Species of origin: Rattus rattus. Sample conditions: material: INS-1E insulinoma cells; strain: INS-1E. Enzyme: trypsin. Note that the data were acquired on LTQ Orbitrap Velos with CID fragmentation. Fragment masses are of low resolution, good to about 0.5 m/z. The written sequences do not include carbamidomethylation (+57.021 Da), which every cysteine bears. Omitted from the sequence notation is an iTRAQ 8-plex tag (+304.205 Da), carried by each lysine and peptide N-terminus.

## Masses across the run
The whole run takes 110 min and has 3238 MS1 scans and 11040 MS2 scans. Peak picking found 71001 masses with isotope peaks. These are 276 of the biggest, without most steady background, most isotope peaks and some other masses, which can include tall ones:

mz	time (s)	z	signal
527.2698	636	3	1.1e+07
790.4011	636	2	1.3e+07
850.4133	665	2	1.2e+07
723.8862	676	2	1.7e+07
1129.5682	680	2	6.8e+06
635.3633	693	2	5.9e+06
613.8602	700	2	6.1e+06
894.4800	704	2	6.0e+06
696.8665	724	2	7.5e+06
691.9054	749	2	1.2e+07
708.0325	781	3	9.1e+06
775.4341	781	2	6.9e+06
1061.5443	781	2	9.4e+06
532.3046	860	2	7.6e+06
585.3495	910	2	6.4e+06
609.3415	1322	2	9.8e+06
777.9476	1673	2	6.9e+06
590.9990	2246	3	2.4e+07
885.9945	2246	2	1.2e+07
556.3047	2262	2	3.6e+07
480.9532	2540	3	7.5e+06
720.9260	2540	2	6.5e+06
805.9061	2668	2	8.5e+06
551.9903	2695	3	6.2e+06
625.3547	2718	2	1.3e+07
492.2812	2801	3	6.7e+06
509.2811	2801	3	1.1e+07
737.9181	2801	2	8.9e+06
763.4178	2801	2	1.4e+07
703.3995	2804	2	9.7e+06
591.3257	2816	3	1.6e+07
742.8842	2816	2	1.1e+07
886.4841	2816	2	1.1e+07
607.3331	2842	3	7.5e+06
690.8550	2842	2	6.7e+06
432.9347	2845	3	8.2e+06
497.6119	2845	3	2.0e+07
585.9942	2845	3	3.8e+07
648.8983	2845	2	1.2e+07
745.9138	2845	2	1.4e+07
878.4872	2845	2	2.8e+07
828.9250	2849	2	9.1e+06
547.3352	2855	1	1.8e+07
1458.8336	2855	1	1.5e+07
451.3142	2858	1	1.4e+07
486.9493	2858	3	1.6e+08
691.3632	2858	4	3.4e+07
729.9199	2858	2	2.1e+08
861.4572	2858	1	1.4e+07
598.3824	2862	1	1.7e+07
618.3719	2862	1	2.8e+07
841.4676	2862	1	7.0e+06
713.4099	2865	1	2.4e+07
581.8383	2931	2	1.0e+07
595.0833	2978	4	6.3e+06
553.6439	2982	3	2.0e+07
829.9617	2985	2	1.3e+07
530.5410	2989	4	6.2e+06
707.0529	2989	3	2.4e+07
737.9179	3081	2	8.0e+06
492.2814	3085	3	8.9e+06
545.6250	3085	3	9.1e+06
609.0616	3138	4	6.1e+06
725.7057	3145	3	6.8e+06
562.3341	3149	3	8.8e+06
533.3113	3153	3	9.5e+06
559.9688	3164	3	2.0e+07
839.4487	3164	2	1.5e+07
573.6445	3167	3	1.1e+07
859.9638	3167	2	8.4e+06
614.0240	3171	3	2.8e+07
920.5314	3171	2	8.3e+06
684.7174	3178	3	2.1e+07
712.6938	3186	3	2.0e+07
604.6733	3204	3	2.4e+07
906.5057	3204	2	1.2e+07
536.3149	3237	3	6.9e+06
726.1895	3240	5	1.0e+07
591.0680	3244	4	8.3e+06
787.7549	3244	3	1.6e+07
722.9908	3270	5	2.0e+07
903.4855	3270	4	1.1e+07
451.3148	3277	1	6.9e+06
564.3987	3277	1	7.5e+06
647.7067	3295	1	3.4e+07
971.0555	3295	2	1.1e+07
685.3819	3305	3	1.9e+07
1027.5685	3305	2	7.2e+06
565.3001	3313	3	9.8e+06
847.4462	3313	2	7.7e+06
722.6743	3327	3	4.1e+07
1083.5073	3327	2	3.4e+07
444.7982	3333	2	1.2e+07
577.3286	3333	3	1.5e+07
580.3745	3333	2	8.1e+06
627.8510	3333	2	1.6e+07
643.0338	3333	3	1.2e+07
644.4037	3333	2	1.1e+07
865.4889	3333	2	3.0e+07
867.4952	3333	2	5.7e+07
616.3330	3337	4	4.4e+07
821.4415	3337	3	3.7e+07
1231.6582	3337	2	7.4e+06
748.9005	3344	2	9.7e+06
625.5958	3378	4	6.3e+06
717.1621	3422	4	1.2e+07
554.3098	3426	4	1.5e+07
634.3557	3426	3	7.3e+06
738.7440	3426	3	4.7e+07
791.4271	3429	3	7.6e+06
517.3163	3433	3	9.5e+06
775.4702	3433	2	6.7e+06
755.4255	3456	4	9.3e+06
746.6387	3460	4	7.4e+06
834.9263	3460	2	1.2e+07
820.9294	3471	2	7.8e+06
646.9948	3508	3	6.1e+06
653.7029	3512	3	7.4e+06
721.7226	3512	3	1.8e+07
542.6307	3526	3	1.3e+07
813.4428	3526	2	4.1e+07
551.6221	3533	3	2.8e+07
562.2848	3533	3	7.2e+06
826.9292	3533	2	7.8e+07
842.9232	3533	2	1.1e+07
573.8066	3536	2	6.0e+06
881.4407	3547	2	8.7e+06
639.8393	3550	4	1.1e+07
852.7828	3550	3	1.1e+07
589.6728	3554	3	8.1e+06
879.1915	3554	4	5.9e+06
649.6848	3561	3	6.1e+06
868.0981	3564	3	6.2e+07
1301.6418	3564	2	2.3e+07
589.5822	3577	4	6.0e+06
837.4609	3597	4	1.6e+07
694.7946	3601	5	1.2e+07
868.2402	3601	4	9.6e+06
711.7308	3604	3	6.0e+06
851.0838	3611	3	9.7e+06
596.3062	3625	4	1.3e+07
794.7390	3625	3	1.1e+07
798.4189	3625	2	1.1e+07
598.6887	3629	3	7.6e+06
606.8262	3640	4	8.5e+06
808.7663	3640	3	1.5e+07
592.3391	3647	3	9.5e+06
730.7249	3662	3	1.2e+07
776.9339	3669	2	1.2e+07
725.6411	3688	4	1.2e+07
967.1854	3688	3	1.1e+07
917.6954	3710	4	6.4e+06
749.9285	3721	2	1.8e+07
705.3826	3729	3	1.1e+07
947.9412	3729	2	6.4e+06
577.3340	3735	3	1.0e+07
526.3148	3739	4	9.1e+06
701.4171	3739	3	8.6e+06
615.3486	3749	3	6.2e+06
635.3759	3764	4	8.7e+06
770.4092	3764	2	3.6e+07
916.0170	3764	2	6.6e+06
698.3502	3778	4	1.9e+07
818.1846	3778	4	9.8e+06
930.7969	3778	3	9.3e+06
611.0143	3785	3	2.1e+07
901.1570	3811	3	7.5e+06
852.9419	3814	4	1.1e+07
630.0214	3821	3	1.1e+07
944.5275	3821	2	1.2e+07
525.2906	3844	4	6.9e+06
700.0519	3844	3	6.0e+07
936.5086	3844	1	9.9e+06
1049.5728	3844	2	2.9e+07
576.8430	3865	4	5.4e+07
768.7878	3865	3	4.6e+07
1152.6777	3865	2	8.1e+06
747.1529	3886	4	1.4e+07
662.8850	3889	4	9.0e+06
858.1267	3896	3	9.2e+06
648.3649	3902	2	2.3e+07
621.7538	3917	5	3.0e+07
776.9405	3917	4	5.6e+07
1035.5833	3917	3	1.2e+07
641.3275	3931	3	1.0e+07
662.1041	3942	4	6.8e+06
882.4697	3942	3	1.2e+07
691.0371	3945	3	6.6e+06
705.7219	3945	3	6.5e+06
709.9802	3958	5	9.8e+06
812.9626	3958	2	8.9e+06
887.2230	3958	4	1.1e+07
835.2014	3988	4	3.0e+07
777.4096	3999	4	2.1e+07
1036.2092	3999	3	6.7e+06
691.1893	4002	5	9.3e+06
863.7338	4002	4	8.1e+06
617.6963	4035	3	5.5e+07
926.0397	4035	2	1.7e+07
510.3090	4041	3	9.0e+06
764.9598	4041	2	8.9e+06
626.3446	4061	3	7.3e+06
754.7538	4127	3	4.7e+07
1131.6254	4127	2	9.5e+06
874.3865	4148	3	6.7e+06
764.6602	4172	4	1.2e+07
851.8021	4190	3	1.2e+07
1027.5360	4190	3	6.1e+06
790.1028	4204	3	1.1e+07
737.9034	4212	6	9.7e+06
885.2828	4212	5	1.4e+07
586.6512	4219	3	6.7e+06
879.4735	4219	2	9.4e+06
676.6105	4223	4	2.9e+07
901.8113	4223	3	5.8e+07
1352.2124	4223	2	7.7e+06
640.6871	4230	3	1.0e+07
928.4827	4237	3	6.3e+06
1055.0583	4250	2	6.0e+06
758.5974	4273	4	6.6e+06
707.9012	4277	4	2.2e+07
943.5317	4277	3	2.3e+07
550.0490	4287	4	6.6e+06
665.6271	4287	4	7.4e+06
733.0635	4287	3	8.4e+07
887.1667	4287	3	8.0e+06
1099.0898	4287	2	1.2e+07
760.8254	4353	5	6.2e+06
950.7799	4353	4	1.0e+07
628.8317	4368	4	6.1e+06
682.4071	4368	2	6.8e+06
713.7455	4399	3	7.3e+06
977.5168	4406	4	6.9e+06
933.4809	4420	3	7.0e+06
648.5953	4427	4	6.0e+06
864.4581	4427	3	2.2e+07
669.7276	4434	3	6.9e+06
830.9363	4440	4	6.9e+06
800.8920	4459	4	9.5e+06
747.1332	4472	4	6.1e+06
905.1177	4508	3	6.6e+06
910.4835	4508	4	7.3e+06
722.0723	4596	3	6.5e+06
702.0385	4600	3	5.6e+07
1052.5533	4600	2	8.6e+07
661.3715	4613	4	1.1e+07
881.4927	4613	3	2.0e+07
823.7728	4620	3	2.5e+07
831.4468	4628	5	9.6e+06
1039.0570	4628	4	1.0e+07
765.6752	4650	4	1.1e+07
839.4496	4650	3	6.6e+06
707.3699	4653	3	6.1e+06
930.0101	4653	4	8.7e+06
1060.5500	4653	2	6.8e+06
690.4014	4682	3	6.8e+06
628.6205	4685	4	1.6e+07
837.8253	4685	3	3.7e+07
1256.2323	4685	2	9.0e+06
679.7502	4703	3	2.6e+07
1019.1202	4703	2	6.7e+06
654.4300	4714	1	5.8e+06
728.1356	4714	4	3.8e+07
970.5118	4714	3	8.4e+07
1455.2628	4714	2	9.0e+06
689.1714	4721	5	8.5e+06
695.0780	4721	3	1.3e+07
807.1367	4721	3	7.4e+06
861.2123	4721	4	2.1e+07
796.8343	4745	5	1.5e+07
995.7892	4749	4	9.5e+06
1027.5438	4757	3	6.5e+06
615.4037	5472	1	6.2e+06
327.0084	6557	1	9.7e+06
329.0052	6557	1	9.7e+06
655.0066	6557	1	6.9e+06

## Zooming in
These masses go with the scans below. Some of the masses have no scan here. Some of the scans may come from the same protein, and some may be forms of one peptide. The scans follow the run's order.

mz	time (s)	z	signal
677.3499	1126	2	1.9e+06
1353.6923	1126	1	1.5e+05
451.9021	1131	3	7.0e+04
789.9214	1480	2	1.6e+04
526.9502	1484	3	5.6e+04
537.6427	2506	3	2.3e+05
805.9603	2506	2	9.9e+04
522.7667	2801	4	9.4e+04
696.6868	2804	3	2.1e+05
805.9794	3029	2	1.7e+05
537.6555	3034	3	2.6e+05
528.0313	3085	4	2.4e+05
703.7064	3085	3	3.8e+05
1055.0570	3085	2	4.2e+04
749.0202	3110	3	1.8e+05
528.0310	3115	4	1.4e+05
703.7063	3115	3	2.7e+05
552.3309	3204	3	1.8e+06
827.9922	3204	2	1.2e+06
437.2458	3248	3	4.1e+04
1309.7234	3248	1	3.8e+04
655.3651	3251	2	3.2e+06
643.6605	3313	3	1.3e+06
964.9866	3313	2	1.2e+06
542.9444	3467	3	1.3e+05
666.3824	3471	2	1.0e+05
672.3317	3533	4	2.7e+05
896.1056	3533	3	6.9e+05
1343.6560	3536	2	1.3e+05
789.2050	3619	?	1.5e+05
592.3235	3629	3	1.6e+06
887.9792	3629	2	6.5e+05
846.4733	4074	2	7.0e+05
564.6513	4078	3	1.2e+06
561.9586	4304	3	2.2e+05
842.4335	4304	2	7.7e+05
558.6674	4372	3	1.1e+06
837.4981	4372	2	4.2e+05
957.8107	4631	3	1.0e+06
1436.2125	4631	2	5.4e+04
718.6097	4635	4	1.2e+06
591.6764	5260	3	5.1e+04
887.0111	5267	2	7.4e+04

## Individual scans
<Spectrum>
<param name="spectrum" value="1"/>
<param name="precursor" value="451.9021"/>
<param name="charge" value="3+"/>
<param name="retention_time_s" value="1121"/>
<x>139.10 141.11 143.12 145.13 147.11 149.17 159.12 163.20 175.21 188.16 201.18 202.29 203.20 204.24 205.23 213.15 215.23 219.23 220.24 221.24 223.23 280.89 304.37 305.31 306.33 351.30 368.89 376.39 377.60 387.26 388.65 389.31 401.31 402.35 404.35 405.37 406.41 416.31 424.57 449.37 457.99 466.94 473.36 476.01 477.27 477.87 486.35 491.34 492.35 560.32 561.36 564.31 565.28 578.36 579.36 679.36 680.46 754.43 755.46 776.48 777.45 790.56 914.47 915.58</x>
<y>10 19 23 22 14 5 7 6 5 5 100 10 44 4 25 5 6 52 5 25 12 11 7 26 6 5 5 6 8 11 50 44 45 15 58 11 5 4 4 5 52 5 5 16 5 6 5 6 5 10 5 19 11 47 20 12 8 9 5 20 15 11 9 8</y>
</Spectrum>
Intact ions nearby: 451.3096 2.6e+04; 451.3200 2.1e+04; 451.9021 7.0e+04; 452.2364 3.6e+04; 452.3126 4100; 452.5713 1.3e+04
Ions assigned: y1 +R 175.21, y3 +PE 401.31, y3 2+ 201.18, y4 +Y 564.31, y5 +D 679.36, y6 +P 776.48, y6 2+ 388.65, y8 2+ +SS 476.01, b1 +V 404.35, b2 +S 491.34, b3 +S 578.36, b5 +PD 790.56, b6 2+ +Y 477.27, b2-H2O 473.36, b3-H2O 560.32, a1 376.39, y3 M+1 402.35, b1 M+1 405.37, b3 M+1 579.36
Match: VSSPDYPER, secure
Source protein: 6-phosphofructo-2-kinase/fructose-2,6-bisphosphatase 2 (Pfkfb2, Q9JJH5, Rattus norvegicus)

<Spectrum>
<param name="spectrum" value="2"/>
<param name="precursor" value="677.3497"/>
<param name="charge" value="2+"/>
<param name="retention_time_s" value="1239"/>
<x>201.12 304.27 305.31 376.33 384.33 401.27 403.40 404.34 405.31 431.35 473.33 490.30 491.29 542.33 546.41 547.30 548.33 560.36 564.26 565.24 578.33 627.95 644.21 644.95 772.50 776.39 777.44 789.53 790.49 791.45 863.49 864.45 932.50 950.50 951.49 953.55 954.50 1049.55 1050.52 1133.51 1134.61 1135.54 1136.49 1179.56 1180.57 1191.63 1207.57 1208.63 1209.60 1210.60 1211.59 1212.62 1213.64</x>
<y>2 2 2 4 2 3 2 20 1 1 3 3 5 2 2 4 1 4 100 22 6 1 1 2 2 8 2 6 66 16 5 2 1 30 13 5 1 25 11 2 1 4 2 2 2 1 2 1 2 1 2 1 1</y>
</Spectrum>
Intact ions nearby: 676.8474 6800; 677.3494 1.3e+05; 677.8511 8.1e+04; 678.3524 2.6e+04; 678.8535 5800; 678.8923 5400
The same neutral mass as scan 1, at another charge, but 2 min later. The peaks in common include that scan's b1, b2, b3, b5, y3, y4 and y6.
Ions assigned: y3 +PER 401.27, y4 +Y 564.26, y6 +PD 776.39, y7 +S 863.49, y8 +S 950.50, b1 +V 404.34, b2 +S 491.29, b3 +S 578.33, b5 +PD 790.49, b6 +Y 953.55, b8 +PE 1179.56, y4-H2O 546.41, y4-NH3 547.30, b2-H2O 473.33, b3-H2O 560.36, b5-H2O 772.50, a1 376.33, b1 M+1 405.31, y4-NH3 M+1 548.33, y4 M+1 565.24, y6 M+1 777.44, b5 M+1 791.45, y7 M+1 864.45, y8 M+1 951.49, b6 M+1 954.50
Match: VSSPDYPER, secure
Source protein: 6-phosphofructo-2-kinase/fructose-2,6-bisphosphatase 2 (Pfkfb2, Q9JJH5, Rattus norvegicus)

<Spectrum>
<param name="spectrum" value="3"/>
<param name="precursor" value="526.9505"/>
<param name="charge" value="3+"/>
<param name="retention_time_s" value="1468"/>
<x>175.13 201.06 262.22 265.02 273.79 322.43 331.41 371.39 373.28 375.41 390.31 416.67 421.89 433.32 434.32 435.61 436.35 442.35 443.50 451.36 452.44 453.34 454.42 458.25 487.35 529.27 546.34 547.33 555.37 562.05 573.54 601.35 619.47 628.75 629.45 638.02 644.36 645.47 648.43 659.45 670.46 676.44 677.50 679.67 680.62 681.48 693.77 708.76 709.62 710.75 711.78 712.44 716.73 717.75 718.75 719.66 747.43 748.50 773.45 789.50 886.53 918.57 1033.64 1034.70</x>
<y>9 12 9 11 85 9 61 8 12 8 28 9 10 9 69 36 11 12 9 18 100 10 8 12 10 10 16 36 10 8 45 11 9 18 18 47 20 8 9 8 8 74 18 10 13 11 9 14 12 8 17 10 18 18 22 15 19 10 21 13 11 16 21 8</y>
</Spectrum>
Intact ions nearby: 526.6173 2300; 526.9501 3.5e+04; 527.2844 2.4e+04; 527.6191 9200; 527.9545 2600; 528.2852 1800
Ions assigned: y1 +R 175.13, y2 +S 262.22, y3 +Q 390.31, y4 +R 546.34, y4 2+ 273.79, y5 2+ +D 331.41, y7 2+ +LE 452.44, y9 2+ +LE 573.54, b1 +E 434.32, b2 +L 547.33, b3 +E 676.44, b4 +L 789.50, b5 +E 918.57, b6 +D 1033.64, y3-NH3 373.28, y5-NH3 644.36, y6-NH3 773.45, y7-NH3 886.53, a3 648.43, y5-NH3 M+1 645.47, b3 M+1 677.50, b6 M+1 1034.70
Match: ELELEDRQSR, secure
Source protein: F-actin monooxygenase (Mical3, A0A8I6A4K7, Rattus norvegicus)

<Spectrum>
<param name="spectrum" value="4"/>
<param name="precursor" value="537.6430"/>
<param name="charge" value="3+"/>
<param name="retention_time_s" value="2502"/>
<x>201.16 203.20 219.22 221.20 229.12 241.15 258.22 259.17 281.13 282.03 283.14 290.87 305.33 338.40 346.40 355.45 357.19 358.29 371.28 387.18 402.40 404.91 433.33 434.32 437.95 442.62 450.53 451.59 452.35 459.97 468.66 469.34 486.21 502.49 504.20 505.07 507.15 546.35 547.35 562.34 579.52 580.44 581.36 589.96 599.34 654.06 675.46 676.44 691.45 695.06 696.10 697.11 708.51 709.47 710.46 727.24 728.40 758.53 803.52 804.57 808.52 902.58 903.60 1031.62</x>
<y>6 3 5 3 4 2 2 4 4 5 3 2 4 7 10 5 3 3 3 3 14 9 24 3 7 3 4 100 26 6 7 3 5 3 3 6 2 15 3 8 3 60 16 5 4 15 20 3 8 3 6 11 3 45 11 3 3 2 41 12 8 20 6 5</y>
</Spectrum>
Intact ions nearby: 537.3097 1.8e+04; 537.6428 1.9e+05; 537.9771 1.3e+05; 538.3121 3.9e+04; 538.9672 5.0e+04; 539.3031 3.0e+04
Ions assigned: y2 +EK 580.44, y3 +E 709.47, y4 +V 808.52, y4 2+ 404.91, y7 2+ +LEQ 589.96, b1 +Q 433.33, b2 +L 546.35, b3 +E 675.46, b4 +Q 803.52, b4 2+ 402.40, b5 +V 902.58, b6 +E 1031.62, y2-H2O 562.34, y3-H2O 691.45, b5 2+ or y1 451.59, b2 M+1 547.35, y2 M+1 581.36, b3 M+1 676.44, y3 M+1 710.46, b4 M+1 804.57, b5 M+1 903.60
Match: QLEQVEEK, secure
Source protein: F-actin monooxygenase (Mical3, A0A8I6A4K7, Rattus norvegicus)

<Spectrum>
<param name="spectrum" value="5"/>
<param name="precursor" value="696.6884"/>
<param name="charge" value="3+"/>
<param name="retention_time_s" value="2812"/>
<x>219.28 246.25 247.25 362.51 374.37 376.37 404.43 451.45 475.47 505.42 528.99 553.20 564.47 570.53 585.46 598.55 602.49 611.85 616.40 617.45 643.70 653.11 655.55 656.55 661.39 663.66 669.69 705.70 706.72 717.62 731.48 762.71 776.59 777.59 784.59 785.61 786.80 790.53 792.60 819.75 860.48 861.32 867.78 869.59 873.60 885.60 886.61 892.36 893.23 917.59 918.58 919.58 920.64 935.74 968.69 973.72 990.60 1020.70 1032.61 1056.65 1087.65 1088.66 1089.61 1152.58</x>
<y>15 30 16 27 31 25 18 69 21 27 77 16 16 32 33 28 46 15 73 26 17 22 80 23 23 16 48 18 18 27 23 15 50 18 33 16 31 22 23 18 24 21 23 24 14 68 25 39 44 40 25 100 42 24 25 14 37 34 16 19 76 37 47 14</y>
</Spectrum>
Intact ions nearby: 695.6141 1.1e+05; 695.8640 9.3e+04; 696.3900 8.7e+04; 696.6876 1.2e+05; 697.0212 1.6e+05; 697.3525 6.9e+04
Ions assigned: y1 +K 451.45, y2 +F 598.55, y3 +G 655.55, y4 +E 784.59, y5 +T 885.60, y6 +M(ox) 1032.61, y7 2+ +H 585.46, y9 2+ +IE 706.72, y11 2+ +GD 792.60, b1 +A 376.37, b2 +E 505.42, b5 +GDI 790.53, b6 +E 919.58, b7 +H 1056.65, b8 2+ +M(ox) 602.49, b9 2+ +T 653.11, b10 2+ +E 717.62, b12 2+ +GF 819.75, b7 2+ or y11 3+ 528.99, y3 M+1 656.55, y4 M+1 785.61, y5 M+1 886.61, b6 M+1 920.64
Match: AEGDIEHM(ox)TEGFK, secure
Source protein: Ataxin-10 (Atxn10, Q9ER24, Rattus norvegicus)

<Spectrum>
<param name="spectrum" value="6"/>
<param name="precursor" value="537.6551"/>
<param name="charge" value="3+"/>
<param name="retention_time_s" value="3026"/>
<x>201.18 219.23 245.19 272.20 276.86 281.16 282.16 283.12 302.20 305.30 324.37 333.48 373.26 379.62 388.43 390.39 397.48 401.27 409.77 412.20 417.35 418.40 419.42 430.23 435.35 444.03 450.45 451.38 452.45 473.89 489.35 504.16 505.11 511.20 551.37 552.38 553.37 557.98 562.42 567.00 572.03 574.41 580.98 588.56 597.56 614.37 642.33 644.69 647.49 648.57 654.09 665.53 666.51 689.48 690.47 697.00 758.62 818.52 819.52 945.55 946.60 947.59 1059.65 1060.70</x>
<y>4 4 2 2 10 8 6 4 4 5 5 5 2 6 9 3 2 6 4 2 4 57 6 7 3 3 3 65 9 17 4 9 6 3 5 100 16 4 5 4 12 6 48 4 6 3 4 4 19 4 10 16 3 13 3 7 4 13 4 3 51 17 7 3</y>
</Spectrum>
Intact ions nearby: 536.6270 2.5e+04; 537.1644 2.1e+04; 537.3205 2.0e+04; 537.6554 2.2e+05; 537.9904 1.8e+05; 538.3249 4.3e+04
Ions assigned: y1 +K 451.38, y2 +T 552.38, y2 2+ 276.86, y3 +L 665.53, y4 2+ +Q 397.48, y8 2+ 597.56, b1 +I 418.40, b3 +VG 574.41, b4 +D 689.48, b5 +E 818.52, b5 2+ 409.77, b6 +Q 946.60, b6 2+ 473.89, b7 +L 1059.65, b8 2+ +T 580.98, y3-H2O 647.49, y4-H2O 2+ 388.43, b8-H2O 2+ 572.03, a1 390.39, a2 489.35, b1 M+1 419.42, y1 M+1 452.45, y2 M+1 553.37, y3 M+1 666.51, b4 M+1 690.47, b5 M+1 819.52, b6 M+1 947.59, b7 M+1 1060.70
Match: IVGDEQLTK, secure
Source protein: Ataxin-10 (Atxn10, Q9ER24, Rattus norvegicus)

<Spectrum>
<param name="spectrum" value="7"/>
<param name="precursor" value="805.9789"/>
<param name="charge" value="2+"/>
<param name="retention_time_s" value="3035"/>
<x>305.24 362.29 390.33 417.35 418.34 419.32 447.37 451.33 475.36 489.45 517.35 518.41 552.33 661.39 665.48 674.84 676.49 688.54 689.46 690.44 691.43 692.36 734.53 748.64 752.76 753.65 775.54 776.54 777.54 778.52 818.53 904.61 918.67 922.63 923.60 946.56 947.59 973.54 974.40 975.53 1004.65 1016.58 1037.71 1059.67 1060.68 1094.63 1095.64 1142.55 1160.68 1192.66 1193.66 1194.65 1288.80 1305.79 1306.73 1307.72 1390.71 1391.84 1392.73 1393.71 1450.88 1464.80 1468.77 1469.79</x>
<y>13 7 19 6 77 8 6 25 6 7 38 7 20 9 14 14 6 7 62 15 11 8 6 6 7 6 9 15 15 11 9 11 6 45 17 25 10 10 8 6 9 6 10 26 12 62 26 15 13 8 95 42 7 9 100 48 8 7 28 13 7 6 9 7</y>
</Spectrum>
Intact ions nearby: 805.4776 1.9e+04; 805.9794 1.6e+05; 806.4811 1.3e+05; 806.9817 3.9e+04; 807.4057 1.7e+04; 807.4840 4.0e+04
Same neutral mass as scan 6, at another charge and at about the same time. Recurring here: that scan's b1, b4, b5, b6, b7, y1, y2 and y3.
Ions assigned: y1 +K 451.33, y2 +T 552.33, y3 +L 665.48, y5 +EQ 922.63, y6 +D 1037.71, y7 +G 1094.63, y8 +V 1193.66, b1 +I 418.34, b2 +V 517.35, b4 +GD 689.46, b5 +E 818.53, b6 +Q 946.56, b7 +L 1059.67, b8 +T 1160.68, y4-H2O 775.54, y4-NH3 776.54, y5-H2O 904.61, a1 390.33, a2 489.45, b1 M+1 419.32, b2 M+1 518.41, b4 M+1 690.44, y5 M+1 923.60, b6 M+1 947.59, b7 M+1 1060.68, y7 M+1 1095.64, y8 M+1 1194.65
Match: IVGDEQLTK, secure
Source protein: Ataxin-10 (Atxn10, Q9ER24, Rattus norvegicus)

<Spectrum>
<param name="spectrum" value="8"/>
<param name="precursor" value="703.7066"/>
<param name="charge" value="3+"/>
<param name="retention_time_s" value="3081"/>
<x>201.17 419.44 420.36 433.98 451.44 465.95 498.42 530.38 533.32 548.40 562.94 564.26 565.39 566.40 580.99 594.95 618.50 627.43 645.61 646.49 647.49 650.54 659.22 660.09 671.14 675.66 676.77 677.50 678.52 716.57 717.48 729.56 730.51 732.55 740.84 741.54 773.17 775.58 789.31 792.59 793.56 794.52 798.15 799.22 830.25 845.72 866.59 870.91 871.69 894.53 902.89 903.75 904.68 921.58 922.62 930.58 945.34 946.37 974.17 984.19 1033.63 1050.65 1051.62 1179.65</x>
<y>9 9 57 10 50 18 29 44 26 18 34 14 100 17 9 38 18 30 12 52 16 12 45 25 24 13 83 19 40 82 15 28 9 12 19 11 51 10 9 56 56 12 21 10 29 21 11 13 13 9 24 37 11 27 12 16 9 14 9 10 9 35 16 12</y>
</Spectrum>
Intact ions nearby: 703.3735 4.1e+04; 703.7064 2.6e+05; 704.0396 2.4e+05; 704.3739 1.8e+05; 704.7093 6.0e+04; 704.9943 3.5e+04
Ions assigned: y1 +K 451.44, y2 +N 565.39, y3 +L 678.52, y4 +N 792.59, y5 +E 921.58, y6 +E 1050.65, y7 +E 1179.65, y9 2+ +M(ox)H 732.55, y10 2+ +I 789.31, y11 2+ +L 845.72, y11 3+ 564.26, b1 +D 420.36, b2 +L 533.32, b3 +I 646.49, b4 +M(ox) 793.56, b5 +H 930.58, b5 2+ 465.95, b6 2+ +E 530.38, b7 2+ +E 594.95, b9 2+ +EN 716.57, b10 2+ +L 773.17, b11 2+ +N 830.25, y2-NH3 548.40, y6-NH3 1033.63, a3 618.50, y8 2+ or b8 2+ 659.22, y4-NH3 or b4-H2O 775.58, y2 M+1 566.40, b3 M+1 647.49, b4 M+1 794.52, y5 M+1 922.62, y6 M+1 1051.62
Match: DLIM(ox)HEEENLNK, secure
Source protein: Nesprin-2 (Syne2, A0A8I5ZNW6, Rattus norvegicus)

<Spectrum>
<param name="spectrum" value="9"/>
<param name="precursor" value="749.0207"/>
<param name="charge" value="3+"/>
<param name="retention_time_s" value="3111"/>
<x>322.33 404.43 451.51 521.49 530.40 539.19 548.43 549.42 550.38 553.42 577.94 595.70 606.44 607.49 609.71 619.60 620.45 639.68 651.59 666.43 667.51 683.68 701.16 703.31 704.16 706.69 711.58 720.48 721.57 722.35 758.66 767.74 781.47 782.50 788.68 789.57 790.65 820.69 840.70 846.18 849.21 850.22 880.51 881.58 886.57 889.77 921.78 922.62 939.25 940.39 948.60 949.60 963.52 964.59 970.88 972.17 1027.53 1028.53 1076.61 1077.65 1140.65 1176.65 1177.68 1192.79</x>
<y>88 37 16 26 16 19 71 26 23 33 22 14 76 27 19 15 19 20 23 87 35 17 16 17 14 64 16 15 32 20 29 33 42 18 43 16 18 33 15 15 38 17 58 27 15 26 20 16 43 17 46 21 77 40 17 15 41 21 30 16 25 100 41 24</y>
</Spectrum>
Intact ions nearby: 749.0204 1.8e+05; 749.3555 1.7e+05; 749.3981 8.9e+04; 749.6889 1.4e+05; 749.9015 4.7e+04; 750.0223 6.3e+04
Ions assigned: y5 666.43, y6 +D 781.47, y7 +V 880.51, y8 +M(ox) 1027.53, y9 +L 1140.65, y10 2+ +H 639.68, y13 2+ +NM(ox)T 820.69, y15 2+ +SD 921.78, b1 +V 404.43, b3 +SD 606.44, b4 +N 720.48, b7 2+ +M(ox)TH 553.42, b9 2+ +LM(ox) 683.68, b11 2+ +VD 790.65, b3 M+1 607.49, y5 M+1 667.51, y6 M+1 782.50, y7 M+1 881.58, y8 M+1 1028.53
Match: VSDNM(ox)THLM(ox)VDFSQER, secure
Source protein: Fibronectin type III and SPRY domain containing 1-like (Fsd1l, A0A0G2JZ60, Rattus norvegicus)

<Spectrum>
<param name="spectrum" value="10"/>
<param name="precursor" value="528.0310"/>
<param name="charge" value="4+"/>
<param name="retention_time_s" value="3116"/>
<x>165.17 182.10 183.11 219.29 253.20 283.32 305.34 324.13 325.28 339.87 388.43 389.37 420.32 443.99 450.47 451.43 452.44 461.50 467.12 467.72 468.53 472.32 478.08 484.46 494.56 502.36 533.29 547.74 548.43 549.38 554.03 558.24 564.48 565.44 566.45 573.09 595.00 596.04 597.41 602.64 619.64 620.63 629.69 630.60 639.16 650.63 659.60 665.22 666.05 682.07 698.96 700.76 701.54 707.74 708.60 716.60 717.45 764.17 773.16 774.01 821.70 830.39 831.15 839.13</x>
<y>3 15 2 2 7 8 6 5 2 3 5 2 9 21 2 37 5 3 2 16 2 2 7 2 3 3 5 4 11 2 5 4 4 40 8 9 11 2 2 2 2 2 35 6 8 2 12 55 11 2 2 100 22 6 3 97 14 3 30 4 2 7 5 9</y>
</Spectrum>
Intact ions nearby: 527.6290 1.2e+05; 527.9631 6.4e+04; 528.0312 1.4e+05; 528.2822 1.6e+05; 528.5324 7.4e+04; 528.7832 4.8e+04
Same neutral mass as scan 8, in a different charge state. The peaks in common include that scan's b1, b2, b7 2+, b9 2+, b10 2+, y1 and y2.
Ions assigned: y1 +K 451.43, y2 +N 565.44, y2 2+ 283.32, b1 +D 420.32, b2 +L 533.29, b7 2+ 595.00, b8 2+ +E 659.60, b9 2+ +N 716.60, b10 2+ +L 773.16, y2-NH3 548.43, y1 M+1 452.44, y2-NH3 M+1 549.38, y2 M+1 566.45
Match: DLIM(ox)HEEENLNK, secure
Source protein: Nesprin-2 (Syne2, A0A8I5ZNW6, Rattus norvegicus)

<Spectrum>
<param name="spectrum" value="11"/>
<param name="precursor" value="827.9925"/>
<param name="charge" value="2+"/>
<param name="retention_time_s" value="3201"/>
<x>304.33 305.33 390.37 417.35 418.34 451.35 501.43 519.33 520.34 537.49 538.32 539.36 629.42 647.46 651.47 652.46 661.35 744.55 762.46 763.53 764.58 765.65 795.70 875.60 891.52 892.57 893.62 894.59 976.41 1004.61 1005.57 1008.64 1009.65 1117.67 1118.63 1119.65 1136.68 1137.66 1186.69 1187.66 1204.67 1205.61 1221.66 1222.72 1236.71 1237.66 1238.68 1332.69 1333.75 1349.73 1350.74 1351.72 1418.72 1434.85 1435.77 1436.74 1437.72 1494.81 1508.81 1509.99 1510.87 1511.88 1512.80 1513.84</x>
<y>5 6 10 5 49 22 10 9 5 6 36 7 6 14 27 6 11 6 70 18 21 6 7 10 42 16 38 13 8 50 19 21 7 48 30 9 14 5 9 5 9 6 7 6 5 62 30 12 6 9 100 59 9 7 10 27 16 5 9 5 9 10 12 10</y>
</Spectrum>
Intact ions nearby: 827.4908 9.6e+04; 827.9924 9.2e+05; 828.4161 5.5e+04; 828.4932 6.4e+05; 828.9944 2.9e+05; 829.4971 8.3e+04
Ions assigned: y1 +K 451.35, y2 +S 538.32, y3 +I 651.47, y4 +I 764.58, y5 +E 893.62, y6 +D 1008.64, y7 +Q 1136.68, y8 +T 1237.66, b1 +L 418.34, b2 +T 519.33, b3 +Q 647.46, b4 +D 762.46, b5 +E 891.52, b6 +I 1004.61, b7 +I 1117.67, b8 +S 1204.67, y5-H2O 875.60, b2-H2O 501.43, b3-H2O 629.42, b4-H2O 744.55, b8-H2O 1186.69, a1 390.37, y2 M+1 539.36, y3 M+1 652.46, b4 M+1 763.53, y4 M+1 765.65, b5 M+1 892.57, y5 M+1 894.59, b6 M+1 1005.57, y6 M+1 1009.65, y7 M+1 1137.66, b8 M+1 1205.61, y8 M+1 1238.68
Match: LTQDEIISK, secure
Source protein: Kinesin light chain 1 (Klc1, P37285, Rattus norvegicus)

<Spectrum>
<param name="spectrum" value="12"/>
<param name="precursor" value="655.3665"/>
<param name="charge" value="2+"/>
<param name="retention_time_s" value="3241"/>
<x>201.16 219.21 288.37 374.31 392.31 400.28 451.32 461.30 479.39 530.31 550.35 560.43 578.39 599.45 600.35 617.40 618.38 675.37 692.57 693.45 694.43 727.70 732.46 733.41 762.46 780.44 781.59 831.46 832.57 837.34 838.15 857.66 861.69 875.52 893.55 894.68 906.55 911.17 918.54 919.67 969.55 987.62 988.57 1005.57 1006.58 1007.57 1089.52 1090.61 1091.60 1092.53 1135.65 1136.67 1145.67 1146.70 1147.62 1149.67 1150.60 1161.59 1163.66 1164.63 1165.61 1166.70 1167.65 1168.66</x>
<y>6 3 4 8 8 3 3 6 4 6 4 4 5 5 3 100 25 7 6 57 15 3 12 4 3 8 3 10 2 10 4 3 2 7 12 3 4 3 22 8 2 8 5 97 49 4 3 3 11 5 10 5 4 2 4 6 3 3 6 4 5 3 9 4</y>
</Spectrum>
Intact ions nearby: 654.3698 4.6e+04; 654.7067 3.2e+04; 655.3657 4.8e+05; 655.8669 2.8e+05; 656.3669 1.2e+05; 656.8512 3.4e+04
Ions assigned: y4 530.31, y5 +S 617.40, y6 +D 732.46, y7 +V 831.46, y8 +S 918.54, b1 +S 392.31, b2 +S 479.39, b3 +V 578.39, b4 +D 693.45, b5 +S 780.44, b6 +L 893.55, b8 +LE 1135.65, y3-NH3 400.28, y5-H2O 599.45, b2-H2O 461.30, b3-H2O 560.43, b4-H2O 675.37, b5-H2O 762.46, b6-H2O 875.52, a2 451.32, a3 550.35, y5 M+1 618.38, b4 M+1 694.43, y6 M+1 733.41, b5 M+1 781.59, y7 M+1 832.57, b6 M+1 894.68, y8 M+1 919.67, b8 M+1 1136.67
Match: SSVDSLLER, secure
Source protein: Hexosaminidase D (Hexd, F1LR76, Rattus norvegicus)

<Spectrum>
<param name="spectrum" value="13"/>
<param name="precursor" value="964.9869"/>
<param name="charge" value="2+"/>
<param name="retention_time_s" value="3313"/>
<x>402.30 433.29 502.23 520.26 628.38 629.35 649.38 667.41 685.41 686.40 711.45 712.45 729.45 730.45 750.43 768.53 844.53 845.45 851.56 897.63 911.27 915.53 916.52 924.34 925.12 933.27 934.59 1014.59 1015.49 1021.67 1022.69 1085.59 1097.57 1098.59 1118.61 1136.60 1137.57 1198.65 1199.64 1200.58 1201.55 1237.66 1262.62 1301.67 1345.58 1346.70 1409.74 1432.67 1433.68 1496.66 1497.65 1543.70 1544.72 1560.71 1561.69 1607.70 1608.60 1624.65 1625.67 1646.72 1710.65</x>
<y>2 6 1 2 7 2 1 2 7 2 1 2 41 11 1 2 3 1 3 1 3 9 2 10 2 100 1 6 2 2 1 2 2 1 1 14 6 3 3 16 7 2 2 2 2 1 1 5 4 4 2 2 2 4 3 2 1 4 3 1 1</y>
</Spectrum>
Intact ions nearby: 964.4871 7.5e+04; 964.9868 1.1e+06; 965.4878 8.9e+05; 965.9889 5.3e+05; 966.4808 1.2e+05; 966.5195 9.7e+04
Ions assigned: y3 +NLR 402.30, y5 +PE 628.38, y6 +T 729.45, y7 +D 844.53, y13 1496.66, b1 +Q 433.29, b3 +SF 667.41, b7 1085.59, b8 +D 1200.58, b9 +T 1301.67, y6-NH3 712.45, b12-NH3 1624.65, b5 or y8 915.53, y5 M+1 629.35, y6 M+1 730.45, y7 M+1 845.45, b8 M+1 1201.55, y13 M+1 1497.65, b12-NH3 M+1 1625.67
Match: QSFTM(ox)VADTPENLR, secure
Source protein: LIM and SH3 domain protein 1 (Lasp1, Q99MZ8, Rattus norvegicus)

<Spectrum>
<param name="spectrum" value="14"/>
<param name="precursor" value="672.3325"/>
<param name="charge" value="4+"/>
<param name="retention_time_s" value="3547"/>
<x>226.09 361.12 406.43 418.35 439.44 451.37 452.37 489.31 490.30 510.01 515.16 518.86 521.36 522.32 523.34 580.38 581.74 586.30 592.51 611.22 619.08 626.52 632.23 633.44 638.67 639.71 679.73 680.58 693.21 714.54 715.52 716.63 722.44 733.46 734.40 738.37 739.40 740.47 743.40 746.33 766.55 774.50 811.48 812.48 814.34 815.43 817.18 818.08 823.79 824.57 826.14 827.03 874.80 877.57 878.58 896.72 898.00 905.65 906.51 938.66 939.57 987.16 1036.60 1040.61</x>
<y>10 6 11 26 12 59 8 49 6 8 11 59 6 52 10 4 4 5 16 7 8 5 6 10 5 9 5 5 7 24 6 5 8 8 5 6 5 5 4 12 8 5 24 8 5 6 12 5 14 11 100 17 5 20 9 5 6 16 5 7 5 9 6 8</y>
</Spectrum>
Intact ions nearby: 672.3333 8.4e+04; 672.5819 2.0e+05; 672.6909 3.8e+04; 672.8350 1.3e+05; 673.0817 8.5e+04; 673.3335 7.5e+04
Ions assigned: y1 +K 451.37, y2 +A 522.32, y4 +CE 811.48, y4 2+ 406.43, y6 +PQ 1036.60, y6 2+ 518.86, y7 2+ +F 592.51, y10 2+ +M(ox)SN 766.55, y11 2+ +D 823.79, y12 2+ +Y 905.65, y13 2+ +Y 987.16, b1 +I 418.35, b2 +A 489.31, b4 +PQ 714.54, b5 +Y 877.57, b5 2+ 439.44, b6 +Y 1040.61, b11 2+ 826.14, b13 2+ +PQ 938.66, y3-H2O 633.44, b10-H2O 2+ 743.40, b11-H2O 2+ 817.18, y1 M+1 452.37, b2 M+1 490.30, y2 M+1 523.34, b4 M+1 715.52, y4 M+1 812.48, b5 M+1 878.58
Match: IAPQYYDM(ox)SNFPQCEAK, secure
Source protein: RNA helicase (Dhx15, D3ZD97, Rattus norvegicus)

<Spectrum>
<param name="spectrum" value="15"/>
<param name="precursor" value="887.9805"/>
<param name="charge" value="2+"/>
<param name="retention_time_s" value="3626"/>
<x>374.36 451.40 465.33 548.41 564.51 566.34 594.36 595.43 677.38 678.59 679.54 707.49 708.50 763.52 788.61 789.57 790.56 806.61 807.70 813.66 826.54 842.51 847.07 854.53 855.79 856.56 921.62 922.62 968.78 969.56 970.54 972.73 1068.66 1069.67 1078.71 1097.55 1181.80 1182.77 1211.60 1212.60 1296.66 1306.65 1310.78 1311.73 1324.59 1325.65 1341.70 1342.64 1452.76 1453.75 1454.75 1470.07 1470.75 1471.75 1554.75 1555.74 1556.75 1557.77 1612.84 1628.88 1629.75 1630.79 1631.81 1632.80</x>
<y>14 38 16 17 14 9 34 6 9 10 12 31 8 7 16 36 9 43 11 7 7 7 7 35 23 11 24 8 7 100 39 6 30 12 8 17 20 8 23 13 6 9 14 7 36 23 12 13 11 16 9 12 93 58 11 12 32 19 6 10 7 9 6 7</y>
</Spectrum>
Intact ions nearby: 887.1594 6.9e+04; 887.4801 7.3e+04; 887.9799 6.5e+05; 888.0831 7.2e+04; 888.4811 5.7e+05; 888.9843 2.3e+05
Ions assigned: y1 +K 451.40, y2 +L 564.51, y3 +N 678.59, y4 +Q 806.61, y5 +D 921.62, y6 +F 1068.66, y7 +L 1181.80, y8 +E 1310.78, b1 +C 465.33, b2 +E 594.36, b3 +L 707.49, b4 +F 854.53, b5 +D 969.56, b6 +Q 1097.55, b7 +N 1211.60, b8 +L 1324.59, y4-H2O 788.61, y4-NH3 789.57, b8-H2O 1306.65, a2 566.34, a3 679.54, a4 826.54, a8 1296.66, b2 M+1 595.43, b3 M+1 708.50, y4-NH3 M+1 790.56, y4 M+1 807.70, y5 M+1 922.62, b5 M+1 970.54, y6 M+1 1069.67, y7 M+1 1182.77, b7 M+1 1212.60, y8 M+1 1311.73, b8 M+1 1325.65
Match: CELFDQNLK, secure
Source protein: Trafficking protein particle complex subunit 4 (Trappc4, Q69BT7, Rattus norvegicus)

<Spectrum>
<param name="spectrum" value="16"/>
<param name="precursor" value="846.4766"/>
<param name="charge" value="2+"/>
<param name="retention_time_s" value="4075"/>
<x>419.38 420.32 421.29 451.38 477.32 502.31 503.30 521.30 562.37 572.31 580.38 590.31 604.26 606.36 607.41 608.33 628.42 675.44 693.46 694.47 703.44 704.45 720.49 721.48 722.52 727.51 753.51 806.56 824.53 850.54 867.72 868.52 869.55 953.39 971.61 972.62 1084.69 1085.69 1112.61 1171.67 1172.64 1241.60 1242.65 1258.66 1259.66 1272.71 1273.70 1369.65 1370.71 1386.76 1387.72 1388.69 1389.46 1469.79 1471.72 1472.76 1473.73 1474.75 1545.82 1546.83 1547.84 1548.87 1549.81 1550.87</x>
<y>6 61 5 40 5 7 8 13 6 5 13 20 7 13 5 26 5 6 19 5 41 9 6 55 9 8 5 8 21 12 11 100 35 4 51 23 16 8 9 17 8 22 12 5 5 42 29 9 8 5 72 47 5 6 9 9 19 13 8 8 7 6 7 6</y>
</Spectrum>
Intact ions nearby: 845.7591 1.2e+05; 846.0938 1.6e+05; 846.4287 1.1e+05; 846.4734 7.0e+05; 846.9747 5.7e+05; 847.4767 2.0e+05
Ions assigned: y1 +K 451.38, y3 +FE 727.51, y4 +P 824.53, y5 +F 971.61, y6 +L 1084.69, y7 +S 1171.67, y8 +T 1272.71, b1 +D 420.32, b2 +T 521.30, b3 +S 608.33, b4 +L 721.48, b5 +F 868.52, b7 +PF 1112.61, b8 +E 1241.60, y2-H2O 562.37, y4-H2O 806.56, y5-H2O 2+ 477.32, b2-H2O 503.30, b3-H2O 590.31, b4-H2O 703.44, b5-H2O 850.54, a4 693.46, y2 or a3 580.38, b1 M+1 421.29, b4-H2O M+1 704.45, b4 M+1 722.52, b5 M+1 869.55, y5 M+1 972.62, y6 M+1 1085.69, y7 M+1 1172.64, b8 M+1 1242.65, y8 M+1 1273.70
Match: DTSLFPFEK, secure
Source protein: Large ribosomal subunit protein mL40 (Mrpl40, P83565, Rattus norvegicus)

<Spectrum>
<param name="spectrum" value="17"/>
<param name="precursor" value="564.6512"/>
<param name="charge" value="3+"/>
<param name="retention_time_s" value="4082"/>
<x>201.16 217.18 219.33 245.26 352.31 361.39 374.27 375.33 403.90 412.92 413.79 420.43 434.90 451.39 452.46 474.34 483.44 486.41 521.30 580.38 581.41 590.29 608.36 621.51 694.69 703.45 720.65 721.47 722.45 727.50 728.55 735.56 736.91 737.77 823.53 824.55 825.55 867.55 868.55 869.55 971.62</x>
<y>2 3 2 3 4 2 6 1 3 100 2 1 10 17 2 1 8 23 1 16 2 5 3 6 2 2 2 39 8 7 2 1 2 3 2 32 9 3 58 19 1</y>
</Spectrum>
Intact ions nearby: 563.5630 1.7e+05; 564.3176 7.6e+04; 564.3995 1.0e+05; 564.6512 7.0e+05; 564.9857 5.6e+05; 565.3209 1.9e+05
The same neutral mass as scan 16, at another charge and at about the same time. Shared peaks include that scan's b2, b3, b4, b5, y1, y3, y4 and y5.
Ions assigned: y1 +K 451.39, y2 +E 580.38, y3 +F 727.50, y4 +P 824.55, y4 2+ 412.92, y5 +F 971.62, y5 2+ 486.41, b2 +DT 521.30, b3 +S 608.36, b4 +L 721.47, b4 2+ 361.39, b5 +F 868.55, b5 2+ 434.90, b6 2+ +P 483.44, b8 2+ +FE 621.51, y4-H2O 2+ 403.90, b3-H2O 590.29, b4-H2O 703.45, b4-H2O 2+ 352.31, y1 M+1 452.46, y2 M+1 581.41, b4 M+1 722.45, y3 M+1 728.55, y4 M+1 825.55, b5 M+1 869.55
Match: DTSLFPFEK, secure
Source protein: Large ribosomal subunit protein mL40 (Mrpl40, P83565, Rattus norvegicus)

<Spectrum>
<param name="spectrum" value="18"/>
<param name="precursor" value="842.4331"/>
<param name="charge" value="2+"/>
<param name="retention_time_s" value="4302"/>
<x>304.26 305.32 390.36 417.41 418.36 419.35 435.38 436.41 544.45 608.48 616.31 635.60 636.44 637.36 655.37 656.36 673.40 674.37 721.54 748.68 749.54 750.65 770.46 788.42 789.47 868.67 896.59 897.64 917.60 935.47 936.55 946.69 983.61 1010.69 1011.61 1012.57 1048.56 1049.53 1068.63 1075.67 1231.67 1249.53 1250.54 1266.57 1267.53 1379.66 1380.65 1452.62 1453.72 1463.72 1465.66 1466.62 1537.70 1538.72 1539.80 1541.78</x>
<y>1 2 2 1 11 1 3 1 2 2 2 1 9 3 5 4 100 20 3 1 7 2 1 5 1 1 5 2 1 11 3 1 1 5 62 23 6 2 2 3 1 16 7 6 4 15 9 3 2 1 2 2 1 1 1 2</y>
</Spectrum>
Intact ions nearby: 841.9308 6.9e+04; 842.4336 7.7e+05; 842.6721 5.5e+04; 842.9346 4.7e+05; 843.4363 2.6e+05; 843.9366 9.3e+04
Ions assigned: y7 673.40, y8 +D 788.42, y9 +F 935.47, y10 +I 1048.56, y11 +W(diox) 1266.57, b2 +IW(diox) 636.44, b3 +I 749.54, b4 +F 896.59, b5 +D 1011.61, b6 +G 1068.63, y7-H2O 655.37, y11-NH3 1249.53, a2 608.48, a3 721.54, b1 or y4 418.36, b2 M+1 637.36, y7 M+1 674.37, b3 M+1 750.65, y8 M+1 789.47, b4 M+1 897.64, y9 M+1 936.55, b5 M+1 1012.57, y10 M+1 1049.53, y11-NH3 M+1 1250.54, y11 M+1 1267.53
Match: IW(diox)IFDGPTGEGR, probable
Source protein: WD repeat domain 36 (Wdr36, F1MA04, Rattus norvegicus)

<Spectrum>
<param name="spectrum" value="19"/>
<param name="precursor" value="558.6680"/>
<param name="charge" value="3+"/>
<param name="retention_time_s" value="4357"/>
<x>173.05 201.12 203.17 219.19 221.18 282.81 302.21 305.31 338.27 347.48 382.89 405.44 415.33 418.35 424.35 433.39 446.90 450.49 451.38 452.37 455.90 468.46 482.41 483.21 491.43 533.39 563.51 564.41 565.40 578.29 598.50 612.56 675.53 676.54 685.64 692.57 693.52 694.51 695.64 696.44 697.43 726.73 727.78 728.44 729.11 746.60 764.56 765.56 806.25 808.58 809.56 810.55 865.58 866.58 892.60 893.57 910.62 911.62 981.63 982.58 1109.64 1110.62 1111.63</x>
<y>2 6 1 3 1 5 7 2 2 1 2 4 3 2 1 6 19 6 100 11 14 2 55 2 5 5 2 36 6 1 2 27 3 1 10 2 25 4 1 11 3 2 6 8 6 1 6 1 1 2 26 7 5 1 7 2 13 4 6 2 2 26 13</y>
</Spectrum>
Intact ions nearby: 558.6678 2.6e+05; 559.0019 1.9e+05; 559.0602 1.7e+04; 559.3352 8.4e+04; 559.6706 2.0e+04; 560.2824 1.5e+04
Ions assigned: y1 +K 451.38, y2 +I 564.41, y2 2+ 282.81, y3 +E 693.52, y4 +A 764.56, y4 2+ 382.89, y5 +T 865.58, b1 +L 418.35, b2 +D 533.39, b3 +Y 696.44, b4 +I 809.56, b4 2+ 405.44, b5 +T 910.62, b5 2+ 455.90, b6 +A 981.63, b6 2+ 491.43, b7 +E 1110.62, b8 2+ +I 612.56, y3-H2O 675.53, b5-H2O 892.60, b5-H2O 2+ 446.90, b6-H2O 2+ 482.41, y1 M+1 452.37, y2 M+1 565.40, y3-H2O M+1 676.54, y3 M+1 694.51, b3 M+1 697.43, y4 M+1 765.56, b4 M+1 810.55, y5 M+1 866.58, b5-H2O M+1 893.57, b5 M+1 911.62, b6 M+1 982.58, b7 M+1 1111.63
Match: LDYITAEIK, secure
Source protein: Prefoldin subunit 6 (Pfdn6, F7EQJ2, Rattus norvegicus)

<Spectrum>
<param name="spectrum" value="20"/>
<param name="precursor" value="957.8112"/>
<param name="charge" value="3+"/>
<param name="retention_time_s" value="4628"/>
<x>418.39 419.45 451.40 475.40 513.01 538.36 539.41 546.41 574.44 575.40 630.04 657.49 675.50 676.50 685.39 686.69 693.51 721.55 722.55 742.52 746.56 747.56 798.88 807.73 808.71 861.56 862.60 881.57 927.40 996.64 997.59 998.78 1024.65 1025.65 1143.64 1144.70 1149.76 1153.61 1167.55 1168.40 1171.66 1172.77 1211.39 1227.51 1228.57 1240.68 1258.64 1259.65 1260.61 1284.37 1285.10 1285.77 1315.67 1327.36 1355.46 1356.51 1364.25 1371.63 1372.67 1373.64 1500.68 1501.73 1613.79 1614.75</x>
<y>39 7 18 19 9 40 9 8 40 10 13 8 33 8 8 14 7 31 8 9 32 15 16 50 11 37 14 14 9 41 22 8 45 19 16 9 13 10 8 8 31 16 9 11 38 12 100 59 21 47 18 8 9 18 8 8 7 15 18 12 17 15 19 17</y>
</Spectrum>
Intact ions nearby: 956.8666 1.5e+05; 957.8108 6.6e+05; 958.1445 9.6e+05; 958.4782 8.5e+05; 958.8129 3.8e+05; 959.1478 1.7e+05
Ions assigned: y1 +K 451.40, y2 +S 538.36, y3 +H 675.50, y4 +A 746.56, y5 +D 861.56, y6 +Y 1024.65, y6 2+ 513.01, y7 +F 1171.66, y17 2+ 1149.76, y19 2+ +GV 1227.51, b1 +I 418.39, b2 +G 475.40, b3 +V 574.44, b4 +F 721.55, b5 +C 881.57, b7 +DF 1143.64, b9 +DG 1315.67, b10 +G 1372.67, b11 +Q 1500.68, b18 2+ 1167.55, b19 2+ +S 1211.39, y3-H2O 657.49, y7-H2O 1153.61, a3 546.41, a4 693.51, y8 2+ or b8 2+ 630.04, y9 2+ or b10 2+ 686.69, y12 2+ or b12 2+ 807.73, b8-H2O or y8-H2O 1240.68, b8 or y8 1258.64, y12 or b12 1613.79, b1 M+1 419.45, y2 M+1 539.41, b3 M+1 575.40, y3 M+1 676.50, b4 M+1 722.55, y4 M+1 747.56, y5 M+1 862.60, y6 M+1 1025.65, b7 M+1 1144.70, y7 M+1 1172.77, b10 M+1 1373.64, b11 M+1 1501.73
Match: IGVFCDFDGGQLSFYDAHSK, secure
Source protein: Fibronectin type III and SPRY domain containing 1-like (Fsd1l, A0A0G2JZ60, Rattus norvegicus)

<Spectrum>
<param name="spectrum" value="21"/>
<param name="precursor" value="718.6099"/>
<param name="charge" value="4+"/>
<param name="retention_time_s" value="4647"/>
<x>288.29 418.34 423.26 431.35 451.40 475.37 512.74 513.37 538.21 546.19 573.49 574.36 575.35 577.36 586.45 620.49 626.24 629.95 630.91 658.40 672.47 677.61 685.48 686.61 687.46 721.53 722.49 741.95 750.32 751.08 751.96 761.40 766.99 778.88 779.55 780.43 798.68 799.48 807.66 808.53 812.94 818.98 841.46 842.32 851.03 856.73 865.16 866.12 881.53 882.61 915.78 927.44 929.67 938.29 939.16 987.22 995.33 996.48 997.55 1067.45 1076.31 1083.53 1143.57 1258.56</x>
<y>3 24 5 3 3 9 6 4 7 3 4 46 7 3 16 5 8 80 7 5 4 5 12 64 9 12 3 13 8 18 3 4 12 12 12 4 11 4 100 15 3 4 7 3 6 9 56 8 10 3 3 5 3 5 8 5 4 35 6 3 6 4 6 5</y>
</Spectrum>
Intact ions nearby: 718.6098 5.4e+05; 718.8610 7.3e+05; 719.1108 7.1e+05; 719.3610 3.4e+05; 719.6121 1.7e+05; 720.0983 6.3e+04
The same neutral mass as scan 20, in a different charge state and at about the same time. Shared peaks include that scan's b1, b2, b3, b4, b5, b7 and y1.
Ions assigned: y1 +K 451.40, y5 2+ 431.35, y7 2+ +FY 586.45, y11 2+ 778.88, y13 2+ +DG 865.16, y17 3+ 766.99, b1 +I 418.34, b2 +G 475.37, b3 +V 574.36, b4 +F 721.53, b5 +C 881.53, b7 +DF 1143.57, b11 2+ 751.08, b13 2+ +LS 851.03, y8 2+ or b8 2+ 629.95, y9 2+ or b10 2+ 686.61, b12-H2O 2+ or y12-H2O 2+ 798.68, y12 2+ or b12 2+ 807.66, b3 M+1 575.35, b4 M+1 722.49, b5 M+1 882.61
Match: IGVFCDFDGGQLSFYDAHSK, secure
Source protein: Fibronectin type III and SPRY domain containing 1-like (Fsd1l, A0A0G2JZ60, Rattus norvegicus)

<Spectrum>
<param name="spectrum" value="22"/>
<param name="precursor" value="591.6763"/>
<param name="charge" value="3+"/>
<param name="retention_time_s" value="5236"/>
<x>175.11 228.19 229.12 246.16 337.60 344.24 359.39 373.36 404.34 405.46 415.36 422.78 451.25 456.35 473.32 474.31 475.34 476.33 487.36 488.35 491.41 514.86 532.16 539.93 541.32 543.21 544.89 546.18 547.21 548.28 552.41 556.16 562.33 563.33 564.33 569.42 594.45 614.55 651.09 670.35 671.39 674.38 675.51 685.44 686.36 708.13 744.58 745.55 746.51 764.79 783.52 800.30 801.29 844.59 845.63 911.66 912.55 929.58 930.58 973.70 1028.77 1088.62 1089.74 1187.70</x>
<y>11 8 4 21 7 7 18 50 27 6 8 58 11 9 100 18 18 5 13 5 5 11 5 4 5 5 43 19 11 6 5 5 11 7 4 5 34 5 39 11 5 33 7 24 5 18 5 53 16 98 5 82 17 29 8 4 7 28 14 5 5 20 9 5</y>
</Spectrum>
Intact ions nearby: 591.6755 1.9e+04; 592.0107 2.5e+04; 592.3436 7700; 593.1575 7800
Ions assigned: y1 +R 175.11, y2 +A 246.16, y3 +I 359.39, y4 +N 473.32, y6 +VL 685.44, y8 +ED 929.58, y9 2+ +V 514.86, y11 2+ +QA 614.55, b1 +V 404.34, b4 +AAQ 674.38, b5 +A 745.55, b5 2+ 373.36, b6 +V 844.59, b6 2+ 422.78, b7 +E 973.70, b7 2+ 487.36, b8 +D 1088.62, b8 2+ 544.89, b9 +V 1187.70, b9 2+ 594.45, b10 2+ +L 651.09, b11 2+ +N 708.13, b12 2+ +I 764.79, b13 2+ +A 800.30, y2-H2O 228.19, y5-NH3 569.42, y8-NH3 912.55, y10-H2O 2+ 541.32, y8-H2O 2+ or y4-NH3 456.35, b1 M+1 405.46, y4 M+1 474.31, b4 M+1 675.51, y6 M+1 686.36, b5 M+1 746.51, b6 M+1 845.63, y8 M+1 930.58, b8 M+1 1089.74
Match: VAAQAVEDVLNIAR, secure
Source protein: NAD kinase 2, mitochondrial (Nadk2, Q1HCL7, Rattus norvegicus)

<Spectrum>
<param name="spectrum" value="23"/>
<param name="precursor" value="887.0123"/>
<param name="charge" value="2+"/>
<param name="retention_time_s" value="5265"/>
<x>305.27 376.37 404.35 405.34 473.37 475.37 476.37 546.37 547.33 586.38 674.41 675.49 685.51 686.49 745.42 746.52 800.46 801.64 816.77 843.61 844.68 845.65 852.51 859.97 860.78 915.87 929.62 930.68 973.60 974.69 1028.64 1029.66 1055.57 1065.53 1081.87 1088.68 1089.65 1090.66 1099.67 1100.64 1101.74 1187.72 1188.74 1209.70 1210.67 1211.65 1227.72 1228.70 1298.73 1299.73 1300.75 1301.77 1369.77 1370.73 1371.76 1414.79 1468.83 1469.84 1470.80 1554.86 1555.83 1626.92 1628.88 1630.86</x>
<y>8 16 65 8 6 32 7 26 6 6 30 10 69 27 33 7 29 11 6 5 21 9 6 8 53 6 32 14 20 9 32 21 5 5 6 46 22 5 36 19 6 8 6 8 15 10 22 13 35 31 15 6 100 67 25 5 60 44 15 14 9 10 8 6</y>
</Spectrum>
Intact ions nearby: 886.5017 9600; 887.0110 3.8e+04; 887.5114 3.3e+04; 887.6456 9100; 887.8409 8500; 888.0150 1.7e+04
Same neutral mass as scan 22, at another charge and at about the same time. Shared peaks include that scan's b5, b6, b7, b8, b9, y4, y6 and y8.
Ions assigned: y4 473.37, y5 +L 586.38, y6 +V 685.51, y7 +D 800.46, y8 +E 929.62, y9 +V 1028.64, y10 +A 1099.67, y11 +Q 1227.72, y12 +A 1298.73, y13 +A 1369.77, b1 +V 404.35, b2 +A 475.37, b3 +A 546.37, b4 +Q 674.41, b5 +A 745.42, b6 +V 844.68, b7 +E 973.60, b8 +D 1088.68, b9 +V 1187.72, b11 +LN 1414.79, y11-H2O 1209.70, y11-NH3 1210.67, a1 376.37, b1 M+1 405.34, b2 M+1 476.37, b3 M+1 547.33, b4 M+1 675.49, y6 M+1 686.49, b5 M+1 746.52, y7 M+1 801.64, b6 M+1 845.65, y8 M+1 930.68, b7 M+1 974.69, y9 M+1 1029.66, b8 M+1 1089.65, y10 M+1 1100.64, b9 M+1 1188.74, y11-NH3 M+1 1211.65, y11 M+1 1228.70, y12 M+1 1299.73, y13 M+1 1370.73
Match: VAAQAVEDVLNIAR, secure
Source protein: NAD kinase 2, mitochondrial (Nadk2, Q1HCL7, Rattus norvegicus)

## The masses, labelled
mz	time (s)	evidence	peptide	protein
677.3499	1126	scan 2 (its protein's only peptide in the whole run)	VSSPDYPER	Pfkfb2 (rests on one peptide)
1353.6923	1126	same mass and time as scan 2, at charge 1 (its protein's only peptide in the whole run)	VSSPDYPER	Pfkfb2 (rests on one peptide)
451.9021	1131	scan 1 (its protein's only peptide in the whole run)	VSSPDYPER	Pfkfb2 (rests on one peptide)
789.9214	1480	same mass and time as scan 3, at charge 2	ELELEDRQSR	Mical3
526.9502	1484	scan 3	ELELEDRQSR	Mical3
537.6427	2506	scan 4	QLEQVEEK	Mical3
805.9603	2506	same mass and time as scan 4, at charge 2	QLEQVEEK	Mical3
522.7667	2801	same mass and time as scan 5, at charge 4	AEGDIEHM(ox)TEGFK	Atxn10
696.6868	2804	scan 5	AEGDIEHM(ox)TEGFK	Atxn10
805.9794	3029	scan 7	IVGDEQLTK	Atxn10
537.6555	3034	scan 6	IVGDEQLTK	Atxn10
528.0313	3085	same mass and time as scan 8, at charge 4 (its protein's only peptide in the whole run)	DLIM(ox)HEEENLNK	Syne2 (rests on one peptide)
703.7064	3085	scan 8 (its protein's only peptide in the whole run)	DLIM(ox)HEEENLNK	Syne2 (rests on one peptide)
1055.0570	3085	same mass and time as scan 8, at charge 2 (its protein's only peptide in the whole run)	DLIM(ox)HEEENLNK	Syne2 (rests on one peptide)
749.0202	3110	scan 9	VSDNM(ox)THLM(ox)VDFSQER	Fsd1l
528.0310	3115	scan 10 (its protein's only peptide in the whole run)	DLIM(ox)HEEENLNK	Syne2 (rests on one peptide)
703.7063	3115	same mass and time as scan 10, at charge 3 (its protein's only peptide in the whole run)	DLIM(ox)HEEENLNK	Syne2 (rests on one peptide)
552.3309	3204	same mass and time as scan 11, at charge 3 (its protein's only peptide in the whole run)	LTQDEIISK	Klc1 (rests on one peptide)
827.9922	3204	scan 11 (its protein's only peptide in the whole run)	LTQDEIISK	Klc1 (rests on one peptide)
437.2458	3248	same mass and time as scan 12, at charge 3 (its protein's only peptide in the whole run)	SSVDSLLER	Hexd (rests on one peptide)
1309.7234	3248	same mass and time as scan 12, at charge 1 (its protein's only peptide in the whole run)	SSVDSLLER	Hexd (rests on one peptide)
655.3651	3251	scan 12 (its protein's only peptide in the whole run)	SSVDSLLER	Hexd (rests on one peptide)
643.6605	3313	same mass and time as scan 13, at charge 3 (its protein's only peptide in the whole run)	QSFTM(ox)VADTPENLR	Lasp1 (rests on one peptide)
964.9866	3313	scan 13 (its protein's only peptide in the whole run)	QSFTM(ox)VADTPENLR	Lasp1 (rests on one peptide)
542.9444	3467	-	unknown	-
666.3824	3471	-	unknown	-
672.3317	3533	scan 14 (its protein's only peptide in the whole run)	IAPQYYDM(ox)SNFPQCEAK	Dhx15 (rests on one peptide)
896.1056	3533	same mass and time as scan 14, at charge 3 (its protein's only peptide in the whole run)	IAPQYYDM(ox)SNFPQCEAK	Dhx15 (rests on one peptide)
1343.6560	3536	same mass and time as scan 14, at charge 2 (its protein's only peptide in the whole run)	IAPQYYDM(ox)SNFPQCEAK	Dhx15 (rests on one peptide)
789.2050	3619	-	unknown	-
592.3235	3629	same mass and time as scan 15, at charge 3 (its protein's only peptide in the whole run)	CELFDQNLK	Trappc4 (rests on one peptide)
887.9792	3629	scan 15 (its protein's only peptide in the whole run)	CELFDQNLK	Trappc4 (rests on one peptide)
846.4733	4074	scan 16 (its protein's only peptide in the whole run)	DTSLFPFEK	Mrpl40 (rests on one peptide)
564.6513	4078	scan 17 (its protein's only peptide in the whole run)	DTSLFPFEK	Mrpl40 (rests on one peptide)
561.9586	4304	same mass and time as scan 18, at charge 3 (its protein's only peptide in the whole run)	IW(diox)IFDGPTGEGR	Wdr36 (rests on one peptide)
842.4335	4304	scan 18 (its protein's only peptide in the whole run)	IW(diox)IFDGPTGEGR	Wdr36 (rests on one peptide)
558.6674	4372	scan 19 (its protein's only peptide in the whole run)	LDYITAEIK	Pfdn6 (rests on one peptide)
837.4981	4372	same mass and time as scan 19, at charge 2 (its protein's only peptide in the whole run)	LDYITAEIK	Pfdn6 (rests on one peptide)
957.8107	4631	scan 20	IGVFCDFDGGQLSFYDAHSK	Fsd1l
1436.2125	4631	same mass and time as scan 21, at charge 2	IGVFCDFDGGQLSFYDAHSK	Fsd1l
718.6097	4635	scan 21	IGVFCDFDGGQLSFYDAHSK	Fsd1l
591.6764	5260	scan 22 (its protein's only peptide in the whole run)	VAAQAVEDVLNIAR	Nadk2 (rests on one peptide)
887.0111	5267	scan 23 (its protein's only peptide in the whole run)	VAAQAVEDVLNIAR	Nadk2 (rests on one peptide)

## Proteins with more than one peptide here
- Scans 3 and 4: 2 peptides of F-actin monooxygenase (Mical3, A0A8I6A4K7, Rattus norvegicus). These scans cover residues 2055-2062 and 2118-2127 of its 2200 residues.
- Scans 5, 6 and 7: 2 peptides of Ataxin-10 (Atxn10, Q9ER24, Rattus norvegicus). These scans cover residues 254-262 and 359-371 of its 475 residues.
- Scans 9, 20 and 21: 2 peptides of Fibronectin type III and SPRY domain containing 1-like (Fsd1l, A0A0G2JZ60, Rattus norvegicus). These scans cover residues 138-153 and 430-449 of its 508 residues.